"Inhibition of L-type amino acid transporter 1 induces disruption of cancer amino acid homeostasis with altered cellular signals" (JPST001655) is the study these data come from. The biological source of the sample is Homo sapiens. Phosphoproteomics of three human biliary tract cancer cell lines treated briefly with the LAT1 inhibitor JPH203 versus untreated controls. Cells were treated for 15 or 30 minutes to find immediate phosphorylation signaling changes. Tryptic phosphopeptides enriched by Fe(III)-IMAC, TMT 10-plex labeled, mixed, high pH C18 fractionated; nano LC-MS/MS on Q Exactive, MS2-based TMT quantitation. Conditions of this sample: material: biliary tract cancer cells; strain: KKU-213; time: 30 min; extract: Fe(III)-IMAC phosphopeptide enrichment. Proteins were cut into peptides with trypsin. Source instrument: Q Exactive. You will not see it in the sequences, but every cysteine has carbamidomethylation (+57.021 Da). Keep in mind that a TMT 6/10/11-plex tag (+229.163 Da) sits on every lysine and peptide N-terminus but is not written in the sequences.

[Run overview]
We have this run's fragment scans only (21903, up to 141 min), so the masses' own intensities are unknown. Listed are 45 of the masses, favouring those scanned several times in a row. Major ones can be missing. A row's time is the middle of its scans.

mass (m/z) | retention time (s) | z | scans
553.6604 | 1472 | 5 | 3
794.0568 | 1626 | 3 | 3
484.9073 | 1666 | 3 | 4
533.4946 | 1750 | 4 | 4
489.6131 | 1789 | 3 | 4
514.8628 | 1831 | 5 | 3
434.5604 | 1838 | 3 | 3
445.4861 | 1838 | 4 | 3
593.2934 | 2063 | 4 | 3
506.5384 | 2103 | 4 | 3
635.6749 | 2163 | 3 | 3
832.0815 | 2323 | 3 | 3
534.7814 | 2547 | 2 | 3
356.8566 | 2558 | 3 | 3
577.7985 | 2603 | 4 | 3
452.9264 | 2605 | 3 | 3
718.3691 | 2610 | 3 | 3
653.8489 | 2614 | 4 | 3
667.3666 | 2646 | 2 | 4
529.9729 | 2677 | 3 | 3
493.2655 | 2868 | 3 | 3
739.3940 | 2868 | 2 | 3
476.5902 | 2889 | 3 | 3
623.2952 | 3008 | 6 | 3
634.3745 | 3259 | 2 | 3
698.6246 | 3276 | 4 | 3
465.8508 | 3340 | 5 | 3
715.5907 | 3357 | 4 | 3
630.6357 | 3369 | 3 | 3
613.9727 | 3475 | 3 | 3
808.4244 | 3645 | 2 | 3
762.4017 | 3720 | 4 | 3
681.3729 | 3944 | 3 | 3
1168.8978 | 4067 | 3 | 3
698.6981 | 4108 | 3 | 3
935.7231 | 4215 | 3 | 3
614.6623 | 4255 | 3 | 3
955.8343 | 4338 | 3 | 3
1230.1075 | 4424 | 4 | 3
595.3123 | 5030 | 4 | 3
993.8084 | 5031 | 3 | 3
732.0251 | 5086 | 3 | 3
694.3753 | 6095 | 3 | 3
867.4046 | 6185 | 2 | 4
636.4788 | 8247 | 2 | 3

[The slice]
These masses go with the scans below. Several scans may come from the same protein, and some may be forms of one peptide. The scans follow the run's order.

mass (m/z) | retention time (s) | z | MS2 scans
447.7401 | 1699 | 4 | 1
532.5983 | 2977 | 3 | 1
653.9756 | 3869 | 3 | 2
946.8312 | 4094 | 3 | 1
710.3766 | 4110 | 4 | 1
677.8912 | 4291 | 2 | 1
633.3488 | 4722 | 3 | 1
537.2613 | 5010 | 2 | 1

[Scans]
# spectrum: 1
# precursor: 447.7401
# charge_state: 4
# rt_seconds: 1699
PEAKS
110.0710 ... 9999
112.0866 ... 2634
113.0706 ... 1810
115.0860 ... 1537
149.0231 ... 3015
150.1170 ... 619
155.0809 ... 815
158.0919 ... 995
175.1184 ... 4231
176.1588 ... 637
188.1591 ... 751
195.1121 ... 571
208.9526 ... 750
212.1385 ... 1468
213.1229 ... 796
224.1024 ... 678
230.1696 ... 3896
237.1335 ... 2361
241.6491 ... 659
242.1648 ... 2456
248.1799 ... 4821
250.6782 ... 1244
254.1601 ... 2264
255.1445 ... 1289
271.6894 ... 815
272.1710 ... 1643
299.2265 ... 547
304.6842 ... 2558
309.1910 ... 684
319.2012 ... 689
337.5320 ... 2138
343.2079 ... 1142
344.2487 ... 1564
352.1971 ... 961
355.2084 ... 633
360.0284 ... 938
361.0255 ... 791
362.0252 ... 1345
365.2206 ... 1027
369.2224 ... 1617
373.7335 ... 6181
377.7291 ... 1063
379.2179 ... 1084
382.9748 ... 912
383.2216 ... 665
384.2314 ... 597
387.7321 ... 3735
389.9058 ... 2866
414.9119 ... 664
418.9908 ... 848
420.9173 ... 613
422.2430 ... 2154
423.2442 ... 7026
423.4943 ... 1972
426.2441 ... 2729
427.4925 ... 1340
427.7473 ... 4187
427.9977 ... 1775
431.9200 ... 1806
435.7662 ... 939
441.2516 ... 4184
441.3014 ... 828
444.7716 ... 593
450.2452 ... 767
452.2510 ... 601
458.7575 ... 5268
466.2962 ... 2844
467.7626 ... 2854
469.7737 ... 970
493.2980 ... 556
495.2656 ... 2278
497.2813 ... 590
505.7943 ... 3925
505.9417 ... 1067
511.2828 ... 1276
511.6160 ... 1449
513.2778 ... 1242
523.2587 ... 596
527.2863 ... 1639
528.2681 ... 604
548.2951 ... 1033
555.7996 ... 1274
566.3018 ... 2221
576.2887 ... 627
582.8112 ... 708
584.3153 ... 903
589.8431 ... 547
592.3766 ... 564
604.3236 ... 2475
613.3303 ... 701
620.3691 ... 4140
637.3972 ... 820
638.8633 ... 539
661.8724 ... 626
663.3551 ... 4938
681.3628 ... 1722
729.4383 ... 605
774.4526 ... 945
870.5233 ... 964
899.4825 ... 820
Fragment annotation:
* 110.0710 = immonium H
* 112.0866 = immonium R-NH3
* 155.0809 = int PG
* 158.0919 = y1-NH3+
* 175.1184 = y1+
* 195.1121 = int PP
* 230.1696 = intact tag
* 242.1648 = b2++
* 254.1601 = y2-H2O+
* 255.1445 = y2-NH3+
* 272.1710 = y2+
* 299.2265 = a1+
* 319.2012 = b4++
* 343.2079 = b7+++
* 352.1971 = y3-NH3+
* 369.2224 = y3+
* 379.2179 = b5-NH3++
* 387.7321 = b5++
* 423.2442 = precursor-H3PO4++++
* 423.4943 = precursor-H3PO4++++ M+1
* 426.2441 = y4+
* 427.7473 = b6-NH3++
* 458.7575 = y9-H3PO4++
* 466.2962 = b2-NH3+
* 495.2656 = y5-H3PO4+
* 505.7943 = b7-NH3++
* 527.2863 = y10-H3PO4++
* 555.7996 = y11-H3PO4++
* 566.3018 = y6-H3PO4+
* 589.8431 = b9-NH3++
* 604.3236 = y12-H3PO4++
* 620.3691 = b4-NH3+
* 637.3972 = b4+
* 663.3551 = y7-H3PO4+
* 774.4526 = b5+
Candidate: PRPGHPRPAS(+79.97)GPPR
Conf.: very strong
Protein: Keratinocyte differentiation factor 1 (KDF1, Q8NAX2) (or a close relative)

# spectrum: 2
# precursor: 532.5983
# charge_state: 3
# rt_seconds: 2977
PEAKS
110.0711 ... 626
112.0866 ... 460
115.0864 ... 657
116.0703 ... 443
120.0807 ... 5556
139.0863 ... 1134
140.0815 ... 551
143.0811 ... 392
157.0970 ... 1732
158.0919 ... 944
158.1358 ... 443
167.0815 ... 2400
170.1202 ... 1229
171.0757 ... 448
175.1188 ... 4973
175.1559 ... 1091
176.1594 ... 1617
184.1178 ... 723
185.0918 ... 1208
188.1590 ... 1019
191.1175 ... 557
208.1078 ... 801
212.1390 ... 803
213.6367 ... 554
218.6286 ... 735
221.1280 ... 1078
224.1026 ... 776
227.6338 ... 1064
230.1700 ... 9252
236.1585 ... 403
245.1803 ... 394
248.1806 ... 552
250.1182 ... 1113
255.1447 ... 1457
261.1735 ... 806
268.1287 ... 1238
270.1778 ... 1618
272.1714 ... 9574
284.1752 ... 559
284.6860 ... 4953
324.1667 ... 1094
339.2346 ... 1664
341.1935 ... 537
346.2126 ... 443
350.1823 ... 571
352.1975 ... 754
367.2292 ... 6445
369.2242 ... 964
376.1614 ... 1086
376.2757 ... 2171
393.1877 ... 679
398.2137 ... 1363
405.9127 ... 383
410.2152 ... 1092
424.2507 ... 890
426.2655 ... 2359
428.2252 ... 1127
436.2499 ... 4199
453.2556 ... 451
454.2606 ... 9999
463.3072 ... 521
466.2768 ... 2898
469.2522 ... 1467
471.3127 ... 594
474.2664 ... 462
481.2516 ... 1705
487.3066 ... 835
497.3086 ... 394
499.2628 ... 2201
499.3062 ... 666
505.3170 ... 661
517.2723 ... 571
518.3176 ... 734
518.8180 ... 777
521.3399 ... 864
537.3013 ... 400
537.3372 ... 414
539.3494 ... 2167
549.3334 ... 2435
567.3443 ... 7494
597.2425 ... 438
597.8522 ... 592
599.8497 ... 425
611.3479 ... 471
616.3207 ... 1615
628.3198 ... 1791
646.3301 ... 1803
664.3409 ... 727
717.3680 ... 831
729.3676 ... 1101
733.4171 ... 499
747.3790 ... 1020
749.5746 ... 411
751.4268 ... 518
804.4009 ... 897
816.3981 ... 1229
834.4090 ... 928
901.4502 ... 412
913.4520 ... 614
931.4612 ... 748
Fragment annotation:
* 110.0711 = immonium H
* 112.0866 = immonium R-NH3
* 120.0807 = immonium F
* 157.0970 = int PS-CO
* 158.0919 = y1-NH3+
* 167.0815 = int PS-H2O
* 175.1188 = y1+
* 184.1178 = b1++
* 185.0918 = int PS
* 218.6286 = b2-H2O++
* 227.6338 = b2++
* 230.1700 = intact tag
* 255.1447 = y2-NH3+
* 272.1714 = y2+
* 284.1752 = b3++
* 339.2346 = a1+
* 341.1935 = y3-H3PO4+
* 367.2292 = b1+
* 426.2655 = a2+
* 428.2252 = y4-H3PO4+
* 436.2499 = b2-H2O+
* 454.2606 = b2+
* 499.2628 = y5-H3PO4+
* 539.3494 = a3+
* 549.3334 = b3-H2O+
* 567.3443 = b3+
* 597.2425 = y5+
* 646.3301 = y6-H3PO4+
* 733.4171 = b5-H2O+
* 747.3790 = y7-H3PO4+
* 751.4268 = b5+
* 834.4090 = y8-H3PO4+
* 931.4612 = y9-H3PO4+
Candidate: HSLPSTFASS(+79.97)PR
Conf.: strong
Protein: Keratinocyte differentiation factor 1 (KDF1, Q8NAX2) (or a close relative)

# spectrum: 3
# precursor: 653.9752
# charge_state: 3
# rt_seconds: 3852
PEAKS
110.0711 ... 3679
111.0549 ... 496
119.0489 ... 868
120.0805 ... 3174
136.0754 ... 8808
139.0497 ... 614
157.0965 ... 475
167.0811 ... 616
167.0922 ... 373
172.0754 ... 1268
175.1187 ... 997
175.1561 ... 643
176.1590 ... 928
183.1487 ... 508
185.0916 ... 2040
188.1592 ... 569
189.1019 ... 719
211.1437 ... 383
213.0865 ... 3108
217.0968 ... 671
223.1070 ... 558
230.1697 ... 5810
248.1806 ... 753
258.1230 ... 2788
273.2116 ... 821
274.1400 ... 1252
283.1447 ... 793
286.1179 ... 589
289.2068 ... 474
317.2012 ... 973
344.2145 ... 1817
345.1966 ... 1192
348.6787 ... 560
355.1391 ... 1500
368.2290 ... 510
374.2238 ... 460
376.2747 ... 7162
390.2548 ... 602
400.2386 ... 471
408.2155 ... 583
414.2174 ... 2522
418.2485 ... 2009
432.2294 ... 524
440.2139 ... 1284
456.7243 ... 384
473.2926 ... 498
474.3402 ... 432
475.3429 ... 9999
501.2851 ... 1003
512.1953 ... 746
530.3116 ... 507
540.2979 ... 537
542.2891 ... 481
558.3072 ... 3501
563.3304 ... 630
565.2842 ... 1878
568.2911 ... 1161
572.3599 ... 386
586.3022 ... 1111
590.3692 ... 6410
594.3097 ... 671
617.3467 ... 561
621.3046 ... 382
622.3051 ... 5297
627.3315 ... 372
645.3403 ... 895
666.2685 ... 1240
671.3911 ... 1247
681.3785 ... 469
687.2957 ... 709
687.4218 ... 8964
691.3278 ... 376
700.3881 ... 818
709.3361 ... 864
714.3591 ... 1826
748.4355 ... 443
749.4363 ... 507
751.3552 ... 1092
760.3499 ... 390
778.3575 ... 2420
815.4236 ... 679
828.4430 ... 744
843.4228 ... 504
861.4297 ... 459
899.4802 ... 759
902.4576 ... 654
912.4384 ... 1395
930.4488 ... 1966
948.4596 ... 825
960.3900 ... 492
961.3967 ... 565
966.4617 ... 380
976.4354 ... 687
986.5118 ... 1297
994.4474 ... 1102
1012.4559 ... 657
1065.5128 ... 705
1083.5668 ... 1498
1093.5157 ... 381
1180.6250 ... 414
Fragment annotation:
* 120.0805 = immonium F
* 136.0754 = immonium Y
* 185.0916 = int PD-CO
* 213.0865 = int PD
* 230.1697 = intact tag
* 289.2068 = a1+
* 317.2012 = b1+
* 344.2145 = y4++
* 376.2747 = y1+
* 390.2548 = a2+
* 400.2386 = b2-H2O+
* 418.2485 = b2+
* 475.3429 = y2+
* 501.2851 = b3-CH4SO+
* 558.3072 = b4-CH4SO+
* 565.2842 = b3+
* 572.3599 = y3-H2O+
* 590.3692 = y3+
* 594.3097 = a4+
* 622.3051 = b4+
* 645.3403 = b5-CH4SO+
* 687.4218 = y4+
* 691.3278 = b5-H2O+
* 709.3361 = b5+
* 778.3575 = b6-H3PO4+
* 1012.4559 = b8-H3PO4+
Candidate: STM(+15.99)GSS(+79.97)FSYPDVK
Conf.: weak
Runners-up: STM(+15.99)GSSFSY(+79.97)PDVK (very weak); STM(+15.99)GSSFS(+79.97)YPDVK (very weak)
Protein: Keratinocyte differentiation factor 1 (KDF1, Q8NAX2) (or a close relative)

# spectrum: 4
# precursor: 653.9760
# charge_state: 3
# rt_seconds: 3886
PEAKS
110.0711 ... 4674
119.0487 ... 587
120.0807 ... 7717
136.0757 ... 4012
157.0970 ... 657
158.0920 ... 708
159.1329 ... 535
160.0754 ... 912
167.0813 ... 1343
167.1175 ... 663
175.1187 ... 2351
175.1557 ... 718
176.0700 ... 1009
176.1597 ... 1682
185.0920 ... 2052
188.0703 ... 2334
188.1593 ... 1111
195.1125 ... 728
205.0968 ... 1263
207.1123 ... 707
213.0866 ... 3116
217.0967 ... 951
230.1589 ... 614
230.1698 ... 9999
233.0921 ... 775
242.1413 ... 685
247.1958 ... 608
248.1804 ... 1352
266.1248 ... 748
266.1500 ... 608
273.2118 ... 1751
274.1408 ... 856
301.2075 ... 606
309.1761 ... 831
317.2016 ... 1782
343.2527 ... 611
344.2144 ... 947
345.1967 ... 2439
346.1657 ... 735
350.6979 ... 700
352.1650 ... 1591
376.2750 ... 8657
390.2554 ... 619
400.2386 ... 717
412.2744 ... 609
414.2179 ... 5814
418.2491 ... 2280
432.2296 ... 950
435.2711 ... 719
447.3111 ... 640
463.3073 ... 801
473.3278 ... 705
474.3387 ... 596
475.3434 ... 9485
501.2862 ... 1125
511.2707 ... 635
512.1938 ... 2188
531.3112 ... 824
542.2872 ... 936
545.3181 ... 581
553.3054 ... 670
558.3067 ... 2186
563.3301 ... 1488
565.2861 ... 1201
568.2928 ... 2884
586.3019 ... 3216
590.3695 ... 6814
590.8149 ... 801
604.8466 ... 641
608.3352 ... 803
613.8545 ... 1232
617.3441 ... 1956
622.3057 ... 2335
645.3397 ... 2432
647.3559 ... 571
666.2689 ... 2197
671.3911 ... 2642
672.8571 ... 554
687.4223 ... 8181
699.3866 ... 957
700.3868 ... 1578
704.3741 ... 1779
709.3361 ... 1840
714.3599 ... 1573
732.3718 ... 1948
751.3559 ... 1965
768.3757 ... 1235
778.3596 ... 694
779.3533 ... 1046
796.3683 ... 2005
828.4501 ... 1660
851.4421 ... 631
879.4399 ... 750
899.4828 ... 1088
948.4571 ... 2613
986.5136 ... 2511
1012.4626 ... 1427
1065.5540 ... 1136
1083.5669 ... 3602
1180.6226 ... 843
Fragment annotation:
* 120.0807 = immonium F
* 136.0757 = immonium Y
* 230.1698 = intact tag
* 317.2016 = b1+
* 344.2144 = y4++
* 376.2750 = y1+
* 390.2554 = a2+
* 400.2386 = b2-H2O+
* 418.2491 = b2+
* 475.3434 = y2+
* 501.2862 = b3-CH4SO+
* 558.3067 = b4-CH4SO+
* 565.2861 = b3+
* 590.3695 = y3+
* 622.3057 = b4+
* 645.3397 = b5-CH4SO+
* 687.4223 = y4+
* 709.3361 = b5+
* 732.3718 = b6-CH4SO+
* 768.3757 = a6+
* 778.3596 = b6-H2O+
* 796.3683 = b6+
* 879.4399 = b7-CH4SO+
* 1012.4626 = b8-H3PO4+
Candidate: STM(+15.99)GSSFS(+79.97)YPDVK
Conf.: moderate
Runners-up: STM(+15.99)GSSFSY(+79.97)PDVK (very weak)
Protein: Keratinocyte differentiation factor 1 (KDF1, Q8NAX2) (or a close relative)

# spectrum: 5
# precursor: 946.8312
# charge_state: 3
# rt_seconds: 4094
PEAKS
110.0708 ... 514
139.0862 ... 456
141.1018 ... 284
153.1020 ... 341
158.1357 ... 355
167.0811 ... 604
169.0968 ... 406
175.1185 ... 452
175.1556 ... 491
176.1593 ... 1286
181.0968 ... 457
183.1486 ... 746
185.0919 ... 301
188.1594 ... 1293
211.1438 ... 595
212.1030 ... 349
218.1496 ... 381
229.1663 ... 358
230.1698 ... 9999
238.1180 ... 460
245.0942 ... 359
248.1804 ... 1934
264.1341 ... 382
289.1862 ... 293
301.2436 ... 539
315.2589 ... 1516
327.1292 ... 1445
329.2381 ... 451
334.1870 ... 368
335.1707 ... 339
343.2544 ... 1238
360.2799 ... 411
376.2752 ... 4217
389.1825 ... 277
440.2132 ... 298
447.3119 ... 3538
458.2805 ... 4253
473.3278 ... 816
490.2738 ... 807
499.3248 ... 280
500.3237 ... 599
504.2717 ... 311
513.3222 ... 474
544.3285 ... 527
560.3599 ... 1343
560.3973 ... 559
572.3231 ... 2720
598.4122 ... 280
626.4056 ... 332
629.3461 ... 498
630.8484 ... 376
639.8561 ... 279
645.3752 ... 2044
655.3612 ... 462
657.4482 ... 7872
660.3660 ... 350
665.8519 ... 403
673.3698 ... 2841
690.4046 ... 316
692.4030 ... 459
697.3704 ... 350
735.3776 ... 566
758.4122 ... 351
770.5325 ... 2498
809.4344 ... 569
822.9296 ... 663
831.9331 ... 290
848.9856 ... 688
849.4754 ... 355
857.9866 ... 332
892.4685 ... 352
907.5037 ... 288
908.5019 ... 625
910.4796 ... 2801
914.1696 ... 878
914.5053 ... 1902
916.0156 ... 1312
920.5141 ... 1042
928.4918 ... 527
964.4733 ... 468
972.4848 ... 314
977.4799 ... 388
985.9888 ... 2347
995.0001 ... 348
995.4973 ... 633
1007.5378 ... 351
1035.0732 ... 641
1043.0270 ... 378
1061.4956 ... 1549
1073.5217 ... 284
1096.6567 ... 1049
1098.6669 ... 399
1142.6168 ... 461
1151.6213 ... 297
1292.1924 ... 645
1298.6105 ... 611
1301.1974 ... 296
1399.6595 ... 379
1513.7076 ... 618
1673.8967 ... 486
Fragment annotation:
* 141.1018 = int PA-CO
* 167.0811 = int SP-H2O
* 169.0968 = int PA
* 183.1486 = int IP-CO
* 185.0919 = int SP
* 211.1438 = int IP
* 212.1030 = int PN
* 230.1698 = intact tag
* 315.2589 = a1+
* 327.1292 = int PND
* 343.2544 = b1+
* 376.2752 = y1+
* 440.2132 = int PNDI
* 447.3119 = y2+
* 458.2805 = b2+
* 544.3285 = a3+
* 560.3973 = y3+
* 572.3231 = b3+
* 630.8484 = b10-H3PO4++
* 645.3752 = a4+
* 655.3612 = b4-H2O+
* 657.4482 = y4+
* 673.3698 = b4+
* 758.4122 = b13-H3PO4++
* 770.5325 = y5+
* 822.9296 = b14-H3PO4++
* 907.5037 = y15-NH3++
* 910.4796 = b7-H3PO4+
* 914.1696 = precursor-H3PO4+++
* 914.5053 = precursor-H3PO4+++ M+1
* 916.0156 = y15++
* 985.9888 = b17-H3PO4++
* 1007.5378 = b8-H3PO4+
* 1096.6567 = y8+
Candidate: LDNTPAS(+79.97)PPRSPAEPNDIPIAK
Conf.: strong
Protein: Transforming acidic coiled-coil-containing protein 2 (TACC2, O95359)

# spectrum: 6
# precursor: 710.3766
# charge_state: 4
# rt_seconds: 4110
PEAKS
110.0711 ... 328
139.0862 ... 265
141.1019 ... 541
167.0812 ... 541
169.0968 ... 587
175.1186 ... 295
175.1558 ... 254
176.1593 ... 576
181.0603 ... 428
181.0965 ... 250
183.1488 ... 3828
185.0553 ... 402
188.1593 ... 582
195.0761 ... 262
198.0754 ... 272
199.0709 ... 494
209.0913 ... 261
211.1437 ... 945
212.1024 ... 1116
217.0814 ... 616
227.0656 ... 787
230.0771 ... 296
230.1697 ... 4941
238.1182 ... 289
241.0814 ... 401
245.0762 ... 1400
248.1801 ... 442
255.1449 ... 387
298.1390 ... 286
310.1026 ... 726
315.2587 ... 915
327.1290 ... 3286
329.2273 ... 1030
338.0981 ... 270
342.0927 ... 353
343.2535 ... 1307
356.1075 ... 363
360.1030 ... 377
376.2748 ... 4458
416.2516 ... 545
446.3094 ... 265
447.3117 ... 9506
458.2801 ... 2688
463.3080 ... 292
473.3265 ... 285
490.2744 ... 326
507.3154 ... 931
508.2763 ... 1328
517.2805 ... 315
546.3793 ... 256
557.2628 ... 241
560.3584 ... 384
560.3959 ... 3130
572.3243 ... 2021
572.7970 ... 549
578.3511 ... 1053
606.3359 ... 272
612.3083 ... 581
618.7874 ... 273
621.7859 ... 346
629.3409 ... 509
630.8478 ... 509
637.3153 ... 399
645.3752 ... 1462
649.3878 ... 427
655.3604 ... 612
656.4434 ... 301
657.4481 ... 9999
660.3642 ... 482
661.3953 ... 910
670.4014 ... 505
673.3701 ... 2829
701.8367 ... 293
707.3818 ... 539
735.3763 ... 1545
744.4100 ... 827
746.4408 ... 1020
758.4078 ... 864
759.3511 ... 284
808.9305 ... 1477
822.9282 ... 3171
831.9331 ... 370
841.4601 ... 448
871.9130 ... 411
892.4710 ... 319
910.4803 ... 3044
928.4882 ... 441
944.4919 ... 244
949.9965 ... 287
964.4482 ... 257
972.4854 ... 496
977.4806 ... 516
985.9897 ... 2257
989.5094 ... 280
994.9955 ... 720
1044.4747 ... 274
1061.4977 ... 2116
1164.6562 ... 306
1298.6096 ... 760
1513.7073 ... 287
Same neutral mass as scan 5, in a different charge state and at about the same time. Shared peaks include that scan's b1+, b2+, b3+, b4+, y1+, y2+, y3+ and y4+.
Fragment annotation:
* 141.1019 = int PA-CO
* 169.0968 = int PA
* 183.1488 = int IP-CO
* 211.1437 = int IP
* 212.1024 = int PN
* 230.0771 = int DN
* 230.1697 = intact tag
* 298.1390 = int PAE
* 315.2587 = a1+
* 327.1290 = int PND
* 329.2273 = y4++
* 343.2535 = b1+
* 376.2748 = y1+
* 447.3117 = y2+
* 458.2801 = b2+
* 560.3959 = y3+
* 572.3243 = b3+
* 606.3359 = int PPRSPA
* 630.8478 = b10-H3PO4++
* 645.3752 = a4+
* 655.3604 = b4-H2O+
* 657.4481 = y4+
* 673.3701 = b4+
* 758.4078 = b13-H3PO4++
* 822.9282 = b14-H3PO4++
* 841.4601 = b6+
* 871.9130 = b14++
* 910.4803 = b7-H3PO4+
* 985.9897 = b17-H3PO4++
Candidate: LDNTPAS(+79.97)PPRSPAEPNDIPIAK
Conf.: weak
Runners-up: LDNTPASPPRS(+79.97)PAEPNDIPIAK (weak)
Protein: Transforming acidic coiled-coil-containing protein 2 (TACC2, O95359)

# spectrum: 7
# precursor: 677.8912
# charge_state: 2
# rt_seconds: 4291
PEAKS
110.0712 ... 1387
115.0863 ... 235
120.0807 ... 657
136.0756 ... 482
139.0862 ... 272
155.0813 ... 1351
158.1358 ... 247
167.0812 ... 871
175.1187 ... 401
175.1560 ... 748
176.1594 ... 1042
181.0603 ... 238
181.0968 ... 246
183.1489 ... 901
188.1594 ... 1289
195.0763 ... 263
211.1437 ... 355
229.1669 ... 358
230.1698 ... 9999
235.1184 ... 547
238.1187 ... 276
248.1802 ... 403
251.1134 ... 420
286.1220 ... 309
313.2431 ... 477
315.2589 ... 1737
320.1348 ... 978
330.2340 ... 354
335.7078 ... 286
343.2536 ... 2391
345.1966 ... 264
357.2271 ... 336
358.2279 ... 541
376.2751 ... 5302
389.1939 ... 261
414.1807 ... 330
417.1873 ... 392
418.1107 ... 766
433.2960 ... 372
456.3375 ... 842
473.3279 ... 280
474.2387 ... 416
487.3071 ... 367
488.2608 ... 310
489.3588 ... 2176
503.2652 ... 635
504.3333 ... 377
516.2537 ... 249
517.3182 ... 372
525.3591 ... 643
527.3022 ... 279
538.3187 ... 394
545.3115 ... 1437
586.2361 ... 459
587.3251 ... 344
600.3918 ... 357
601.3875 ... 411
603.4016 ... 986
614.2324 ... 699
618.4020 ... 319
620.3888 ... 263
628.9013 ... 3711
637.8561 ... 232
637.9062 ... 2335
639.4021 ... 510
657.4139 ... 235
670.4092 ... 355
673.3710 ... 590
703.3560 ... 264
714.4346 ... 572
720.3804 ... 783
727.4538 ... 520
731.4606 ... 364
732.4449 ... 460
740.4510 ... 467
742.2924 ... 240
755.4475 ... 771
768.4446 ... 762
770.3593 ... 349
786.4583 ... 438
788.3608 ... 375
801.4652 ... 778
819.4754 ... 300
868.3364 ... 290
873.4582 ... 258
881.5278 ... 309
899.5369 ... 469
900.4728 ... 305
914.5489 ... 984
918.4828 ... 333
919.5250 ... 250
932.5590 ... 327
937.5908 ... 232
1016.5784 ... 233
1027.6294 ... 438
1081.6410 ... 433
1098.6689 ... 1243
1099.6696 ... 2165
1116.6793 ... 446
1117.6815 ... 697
Fragment annotation:
* 230.1698 = intact tag
* 315.2589 = a1+
* 343.2536 = b1+
* 376.2751 = y1+
* 456.3375 = b2+
* 489.3588 = y2+
* 525.3591 = b3-H3PO4+
* 600.3918 = y3-H2O+
* 618.4020 = y3+
* 628.9013 = precursor-H3PO4++
* 639.4021 = b4-H3PO4+
* 714.4346 = y4-H2O+
* 732.4449 = y4+
* 768.4446 = b5-H3PO4+
* 801.4652 = y5-H3PO4+
* 881.5278 = b6-H3PO4+
* 914.5489 = y6-H3PO4+
Candidate: LLS(+79.97)NELK
Conf.: very strong
Protein: Isoform 3 of Tropomyosin alpha-3 chain (TPM3, P06753-3)

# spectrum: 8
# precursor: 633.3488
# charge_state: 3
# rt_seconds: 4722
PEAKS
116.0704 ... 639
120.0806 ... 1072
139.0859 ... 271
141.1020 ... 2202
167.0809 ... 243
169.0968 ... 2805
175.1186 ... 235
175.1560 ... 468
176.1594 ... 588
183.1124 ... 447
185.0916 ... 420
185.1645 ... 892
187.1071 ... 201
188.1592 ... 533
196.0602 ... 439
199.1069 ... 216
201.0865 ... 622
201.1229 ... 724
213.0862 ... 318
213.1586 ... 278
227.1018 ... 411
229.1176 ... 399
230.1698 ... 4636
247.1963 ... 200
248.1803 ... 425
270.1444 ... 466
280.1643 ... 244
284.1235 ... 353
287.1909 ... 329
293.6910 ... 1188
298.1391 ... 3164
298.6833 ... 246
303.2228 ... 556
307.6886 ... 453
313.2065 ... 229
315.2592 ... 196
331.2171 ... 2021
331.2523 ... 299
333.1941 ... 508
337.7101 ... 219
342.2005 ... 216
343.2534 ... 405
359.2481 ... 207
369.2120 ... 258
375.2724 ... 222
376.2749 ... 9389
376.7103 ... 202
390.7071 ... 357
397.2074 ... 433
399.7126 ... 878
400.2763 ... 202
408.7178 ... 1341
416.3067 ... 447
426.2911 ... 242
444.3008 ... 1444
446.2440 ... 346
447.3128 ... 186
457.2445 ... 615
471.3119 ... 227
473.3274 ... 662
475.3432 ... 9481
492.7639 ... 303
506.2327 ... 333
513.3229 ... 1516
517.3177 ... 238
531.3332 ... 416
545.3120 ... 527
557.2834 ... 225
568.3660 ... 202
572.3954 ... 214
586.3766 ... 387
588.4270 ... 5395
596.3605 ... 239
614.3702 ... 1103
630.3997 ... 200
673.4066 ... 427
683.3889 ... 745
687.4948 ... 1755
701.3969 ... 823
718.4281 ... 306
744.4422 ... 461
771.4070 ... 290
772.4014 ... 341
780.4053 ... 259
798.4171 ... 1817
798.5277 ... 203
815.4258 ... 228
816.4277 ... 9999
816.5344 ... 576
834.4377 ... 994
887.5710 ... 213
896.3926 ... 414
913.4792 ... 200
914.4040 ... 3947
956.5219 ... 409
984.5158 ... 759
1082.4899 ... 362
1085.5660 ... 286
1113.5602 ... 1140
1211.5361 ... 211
Fragment annotation:
* 141.1020 = int PA-CO
* 169.0968 = int PA
* 183.1124 = int IS-H2O
* 185.0916 = int DP-CO
* 185.1645 = int VL-CO
* 201.0865 = int AE
* 201.1229 = int IS
* 213.0862 = int DP
* 213.1586 = int VL
* 229.1176 = int EV
* 230.1698 = intact tag
* 284.1235 = int DPA
* 298.1391 = int PAE
* 303.2228 = a1+
* 331.2171 = b1+
* 342.2005 = int EVL
* 359.2481 = y1-NH3+
* 376.2749 = y1+
* 397.2074 = int PAEV
* 416.3067 = a2+
* 426.2911 = b2-H2O+
* 444.3008 = b2+
* 475.3432 = y2+
* 513.3229 = b3-H2O+
* 531.3332 = b3+
* 588.4270 = y3+
* 614.3702 = b4-H3PO4+
* 687.4948 = y4+
* 701.3969 = b5-H3PO4+
* 798.5277 = y5-H2O+
* 816.4277 = b6-H3PO4+
* 816.5344 = y5+
* 887.5710 = y6+
* 896.3926 = b6-H2O+
* 913.4792 = b7-H3PO4+
* 914.4040 = b6+
* 984.5158 = b8-H3PO4+
* 1082.4899 = b8+
* 1113.5602 = b9-H3PO4+
* 1211.5361 = b9+
Candidate: TIST(+79.97)SDPAEVLVK
Conf.: moderate
Runners-up: TIS(+79.97)TSDPAEVLVK (very weak); TISTS(+79.97)DPAEVLVK (very weak)
Protein: Protein LYRIC (MTDH, Q86UE4)

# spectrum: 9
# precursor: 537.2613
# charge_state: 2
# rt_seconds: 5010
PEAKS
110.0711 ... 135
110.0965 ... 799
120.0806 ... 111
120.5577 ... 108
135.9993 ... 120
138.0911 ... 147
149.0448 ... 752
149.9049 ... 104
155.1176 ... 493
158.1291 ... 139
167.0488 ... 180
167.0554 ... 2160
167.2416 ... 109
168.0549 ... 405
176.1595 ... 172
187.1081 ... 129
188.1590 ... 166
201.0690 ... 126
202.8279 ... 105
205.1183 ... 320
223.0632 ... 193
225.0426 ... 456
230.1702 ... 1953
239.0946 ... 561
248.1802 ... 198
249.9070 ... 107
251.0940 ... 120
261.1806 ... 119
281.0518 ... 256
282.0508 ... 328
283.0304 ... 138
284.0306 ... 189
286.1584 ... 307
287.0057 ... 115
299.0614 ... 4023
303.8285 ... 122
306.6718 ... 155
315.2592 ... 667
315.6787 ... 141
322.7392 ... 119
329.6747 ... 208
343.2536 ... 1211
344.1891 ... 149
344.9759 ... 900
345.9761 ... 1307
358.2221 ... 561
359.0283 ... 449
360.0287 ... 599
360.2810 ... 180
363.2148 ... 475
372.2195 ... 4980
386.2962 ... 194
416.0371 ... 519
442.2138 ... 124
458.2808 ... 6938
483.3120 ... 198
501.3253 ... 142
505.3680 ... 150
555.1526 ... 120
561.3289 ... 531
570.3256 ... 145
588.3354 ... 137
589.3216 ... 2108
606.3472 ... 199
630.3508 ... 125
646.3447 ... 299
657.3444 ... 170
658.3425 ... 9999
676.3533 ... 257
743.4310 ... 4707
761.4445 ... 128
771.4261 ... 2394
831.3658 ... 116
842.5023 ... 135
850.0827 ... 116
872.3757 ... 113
Fragment annotation:
* 187.1081 = y2-H2O+
* 205.1183 = y2+
* 230.1702 = intact tag
* 315.2592 = a1+
* 343.2536 = b1+
* 458.2808 = b2+
* 561.3289 = a3+
* 589.3216 = b3+
* 658.3425 = b4-H3PO4+
* 771.4261 = b5-H3PO4+
Candidate: LDMS(+79.97)LVS
Conf.: very strong
Protein: Centromere protein O (CENPO, Q9BU64)

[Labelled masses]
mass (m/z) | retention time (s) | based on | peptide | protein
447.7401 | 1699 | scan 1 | PRPGHPRPAS(+79.97)GPPR | KDF1 (or a close relative)
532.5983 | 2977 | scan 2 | HSLPSTFASS(+79.97)PR | KDF1 (or a close relative)
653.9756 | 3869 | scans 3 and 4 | STM(+15.99)GSSFS(+79.97)YPDVK (site uncertain) | KDF1 (or a close relative)
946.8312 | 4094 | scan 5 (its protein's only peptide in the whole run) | LDNTPAS(+79.97)PPRSPAEPNDIPIAK | TACC2 (rests on one peptide)
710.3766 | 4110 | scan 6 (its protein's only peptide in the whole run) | LDNTPAS(+79.97)PPRSPAEPNDIPIAK (site uncertain) | TACC2 (rests on one peptide)
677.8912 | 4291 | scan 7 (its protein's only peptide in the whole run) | LLS(+79.97)NELK | TPM3 (rests on one peptide)
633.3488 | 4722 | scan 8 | TIST(+79.97)SDPAEVLVK (site uncertain) | MTDH
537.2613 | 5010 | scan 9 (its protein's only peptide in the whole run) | LDMS(+79.97)LVS | CENPO (rests on one peptide)

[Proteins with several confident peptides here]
- Scans 1, 2, 3 and 4: 3 peptides of Keratinocyte differentiation factor 1 (KDF1, Q8NAX2). These scans cover residues 2-15, 153-165 and 200-211 of its 398 residues.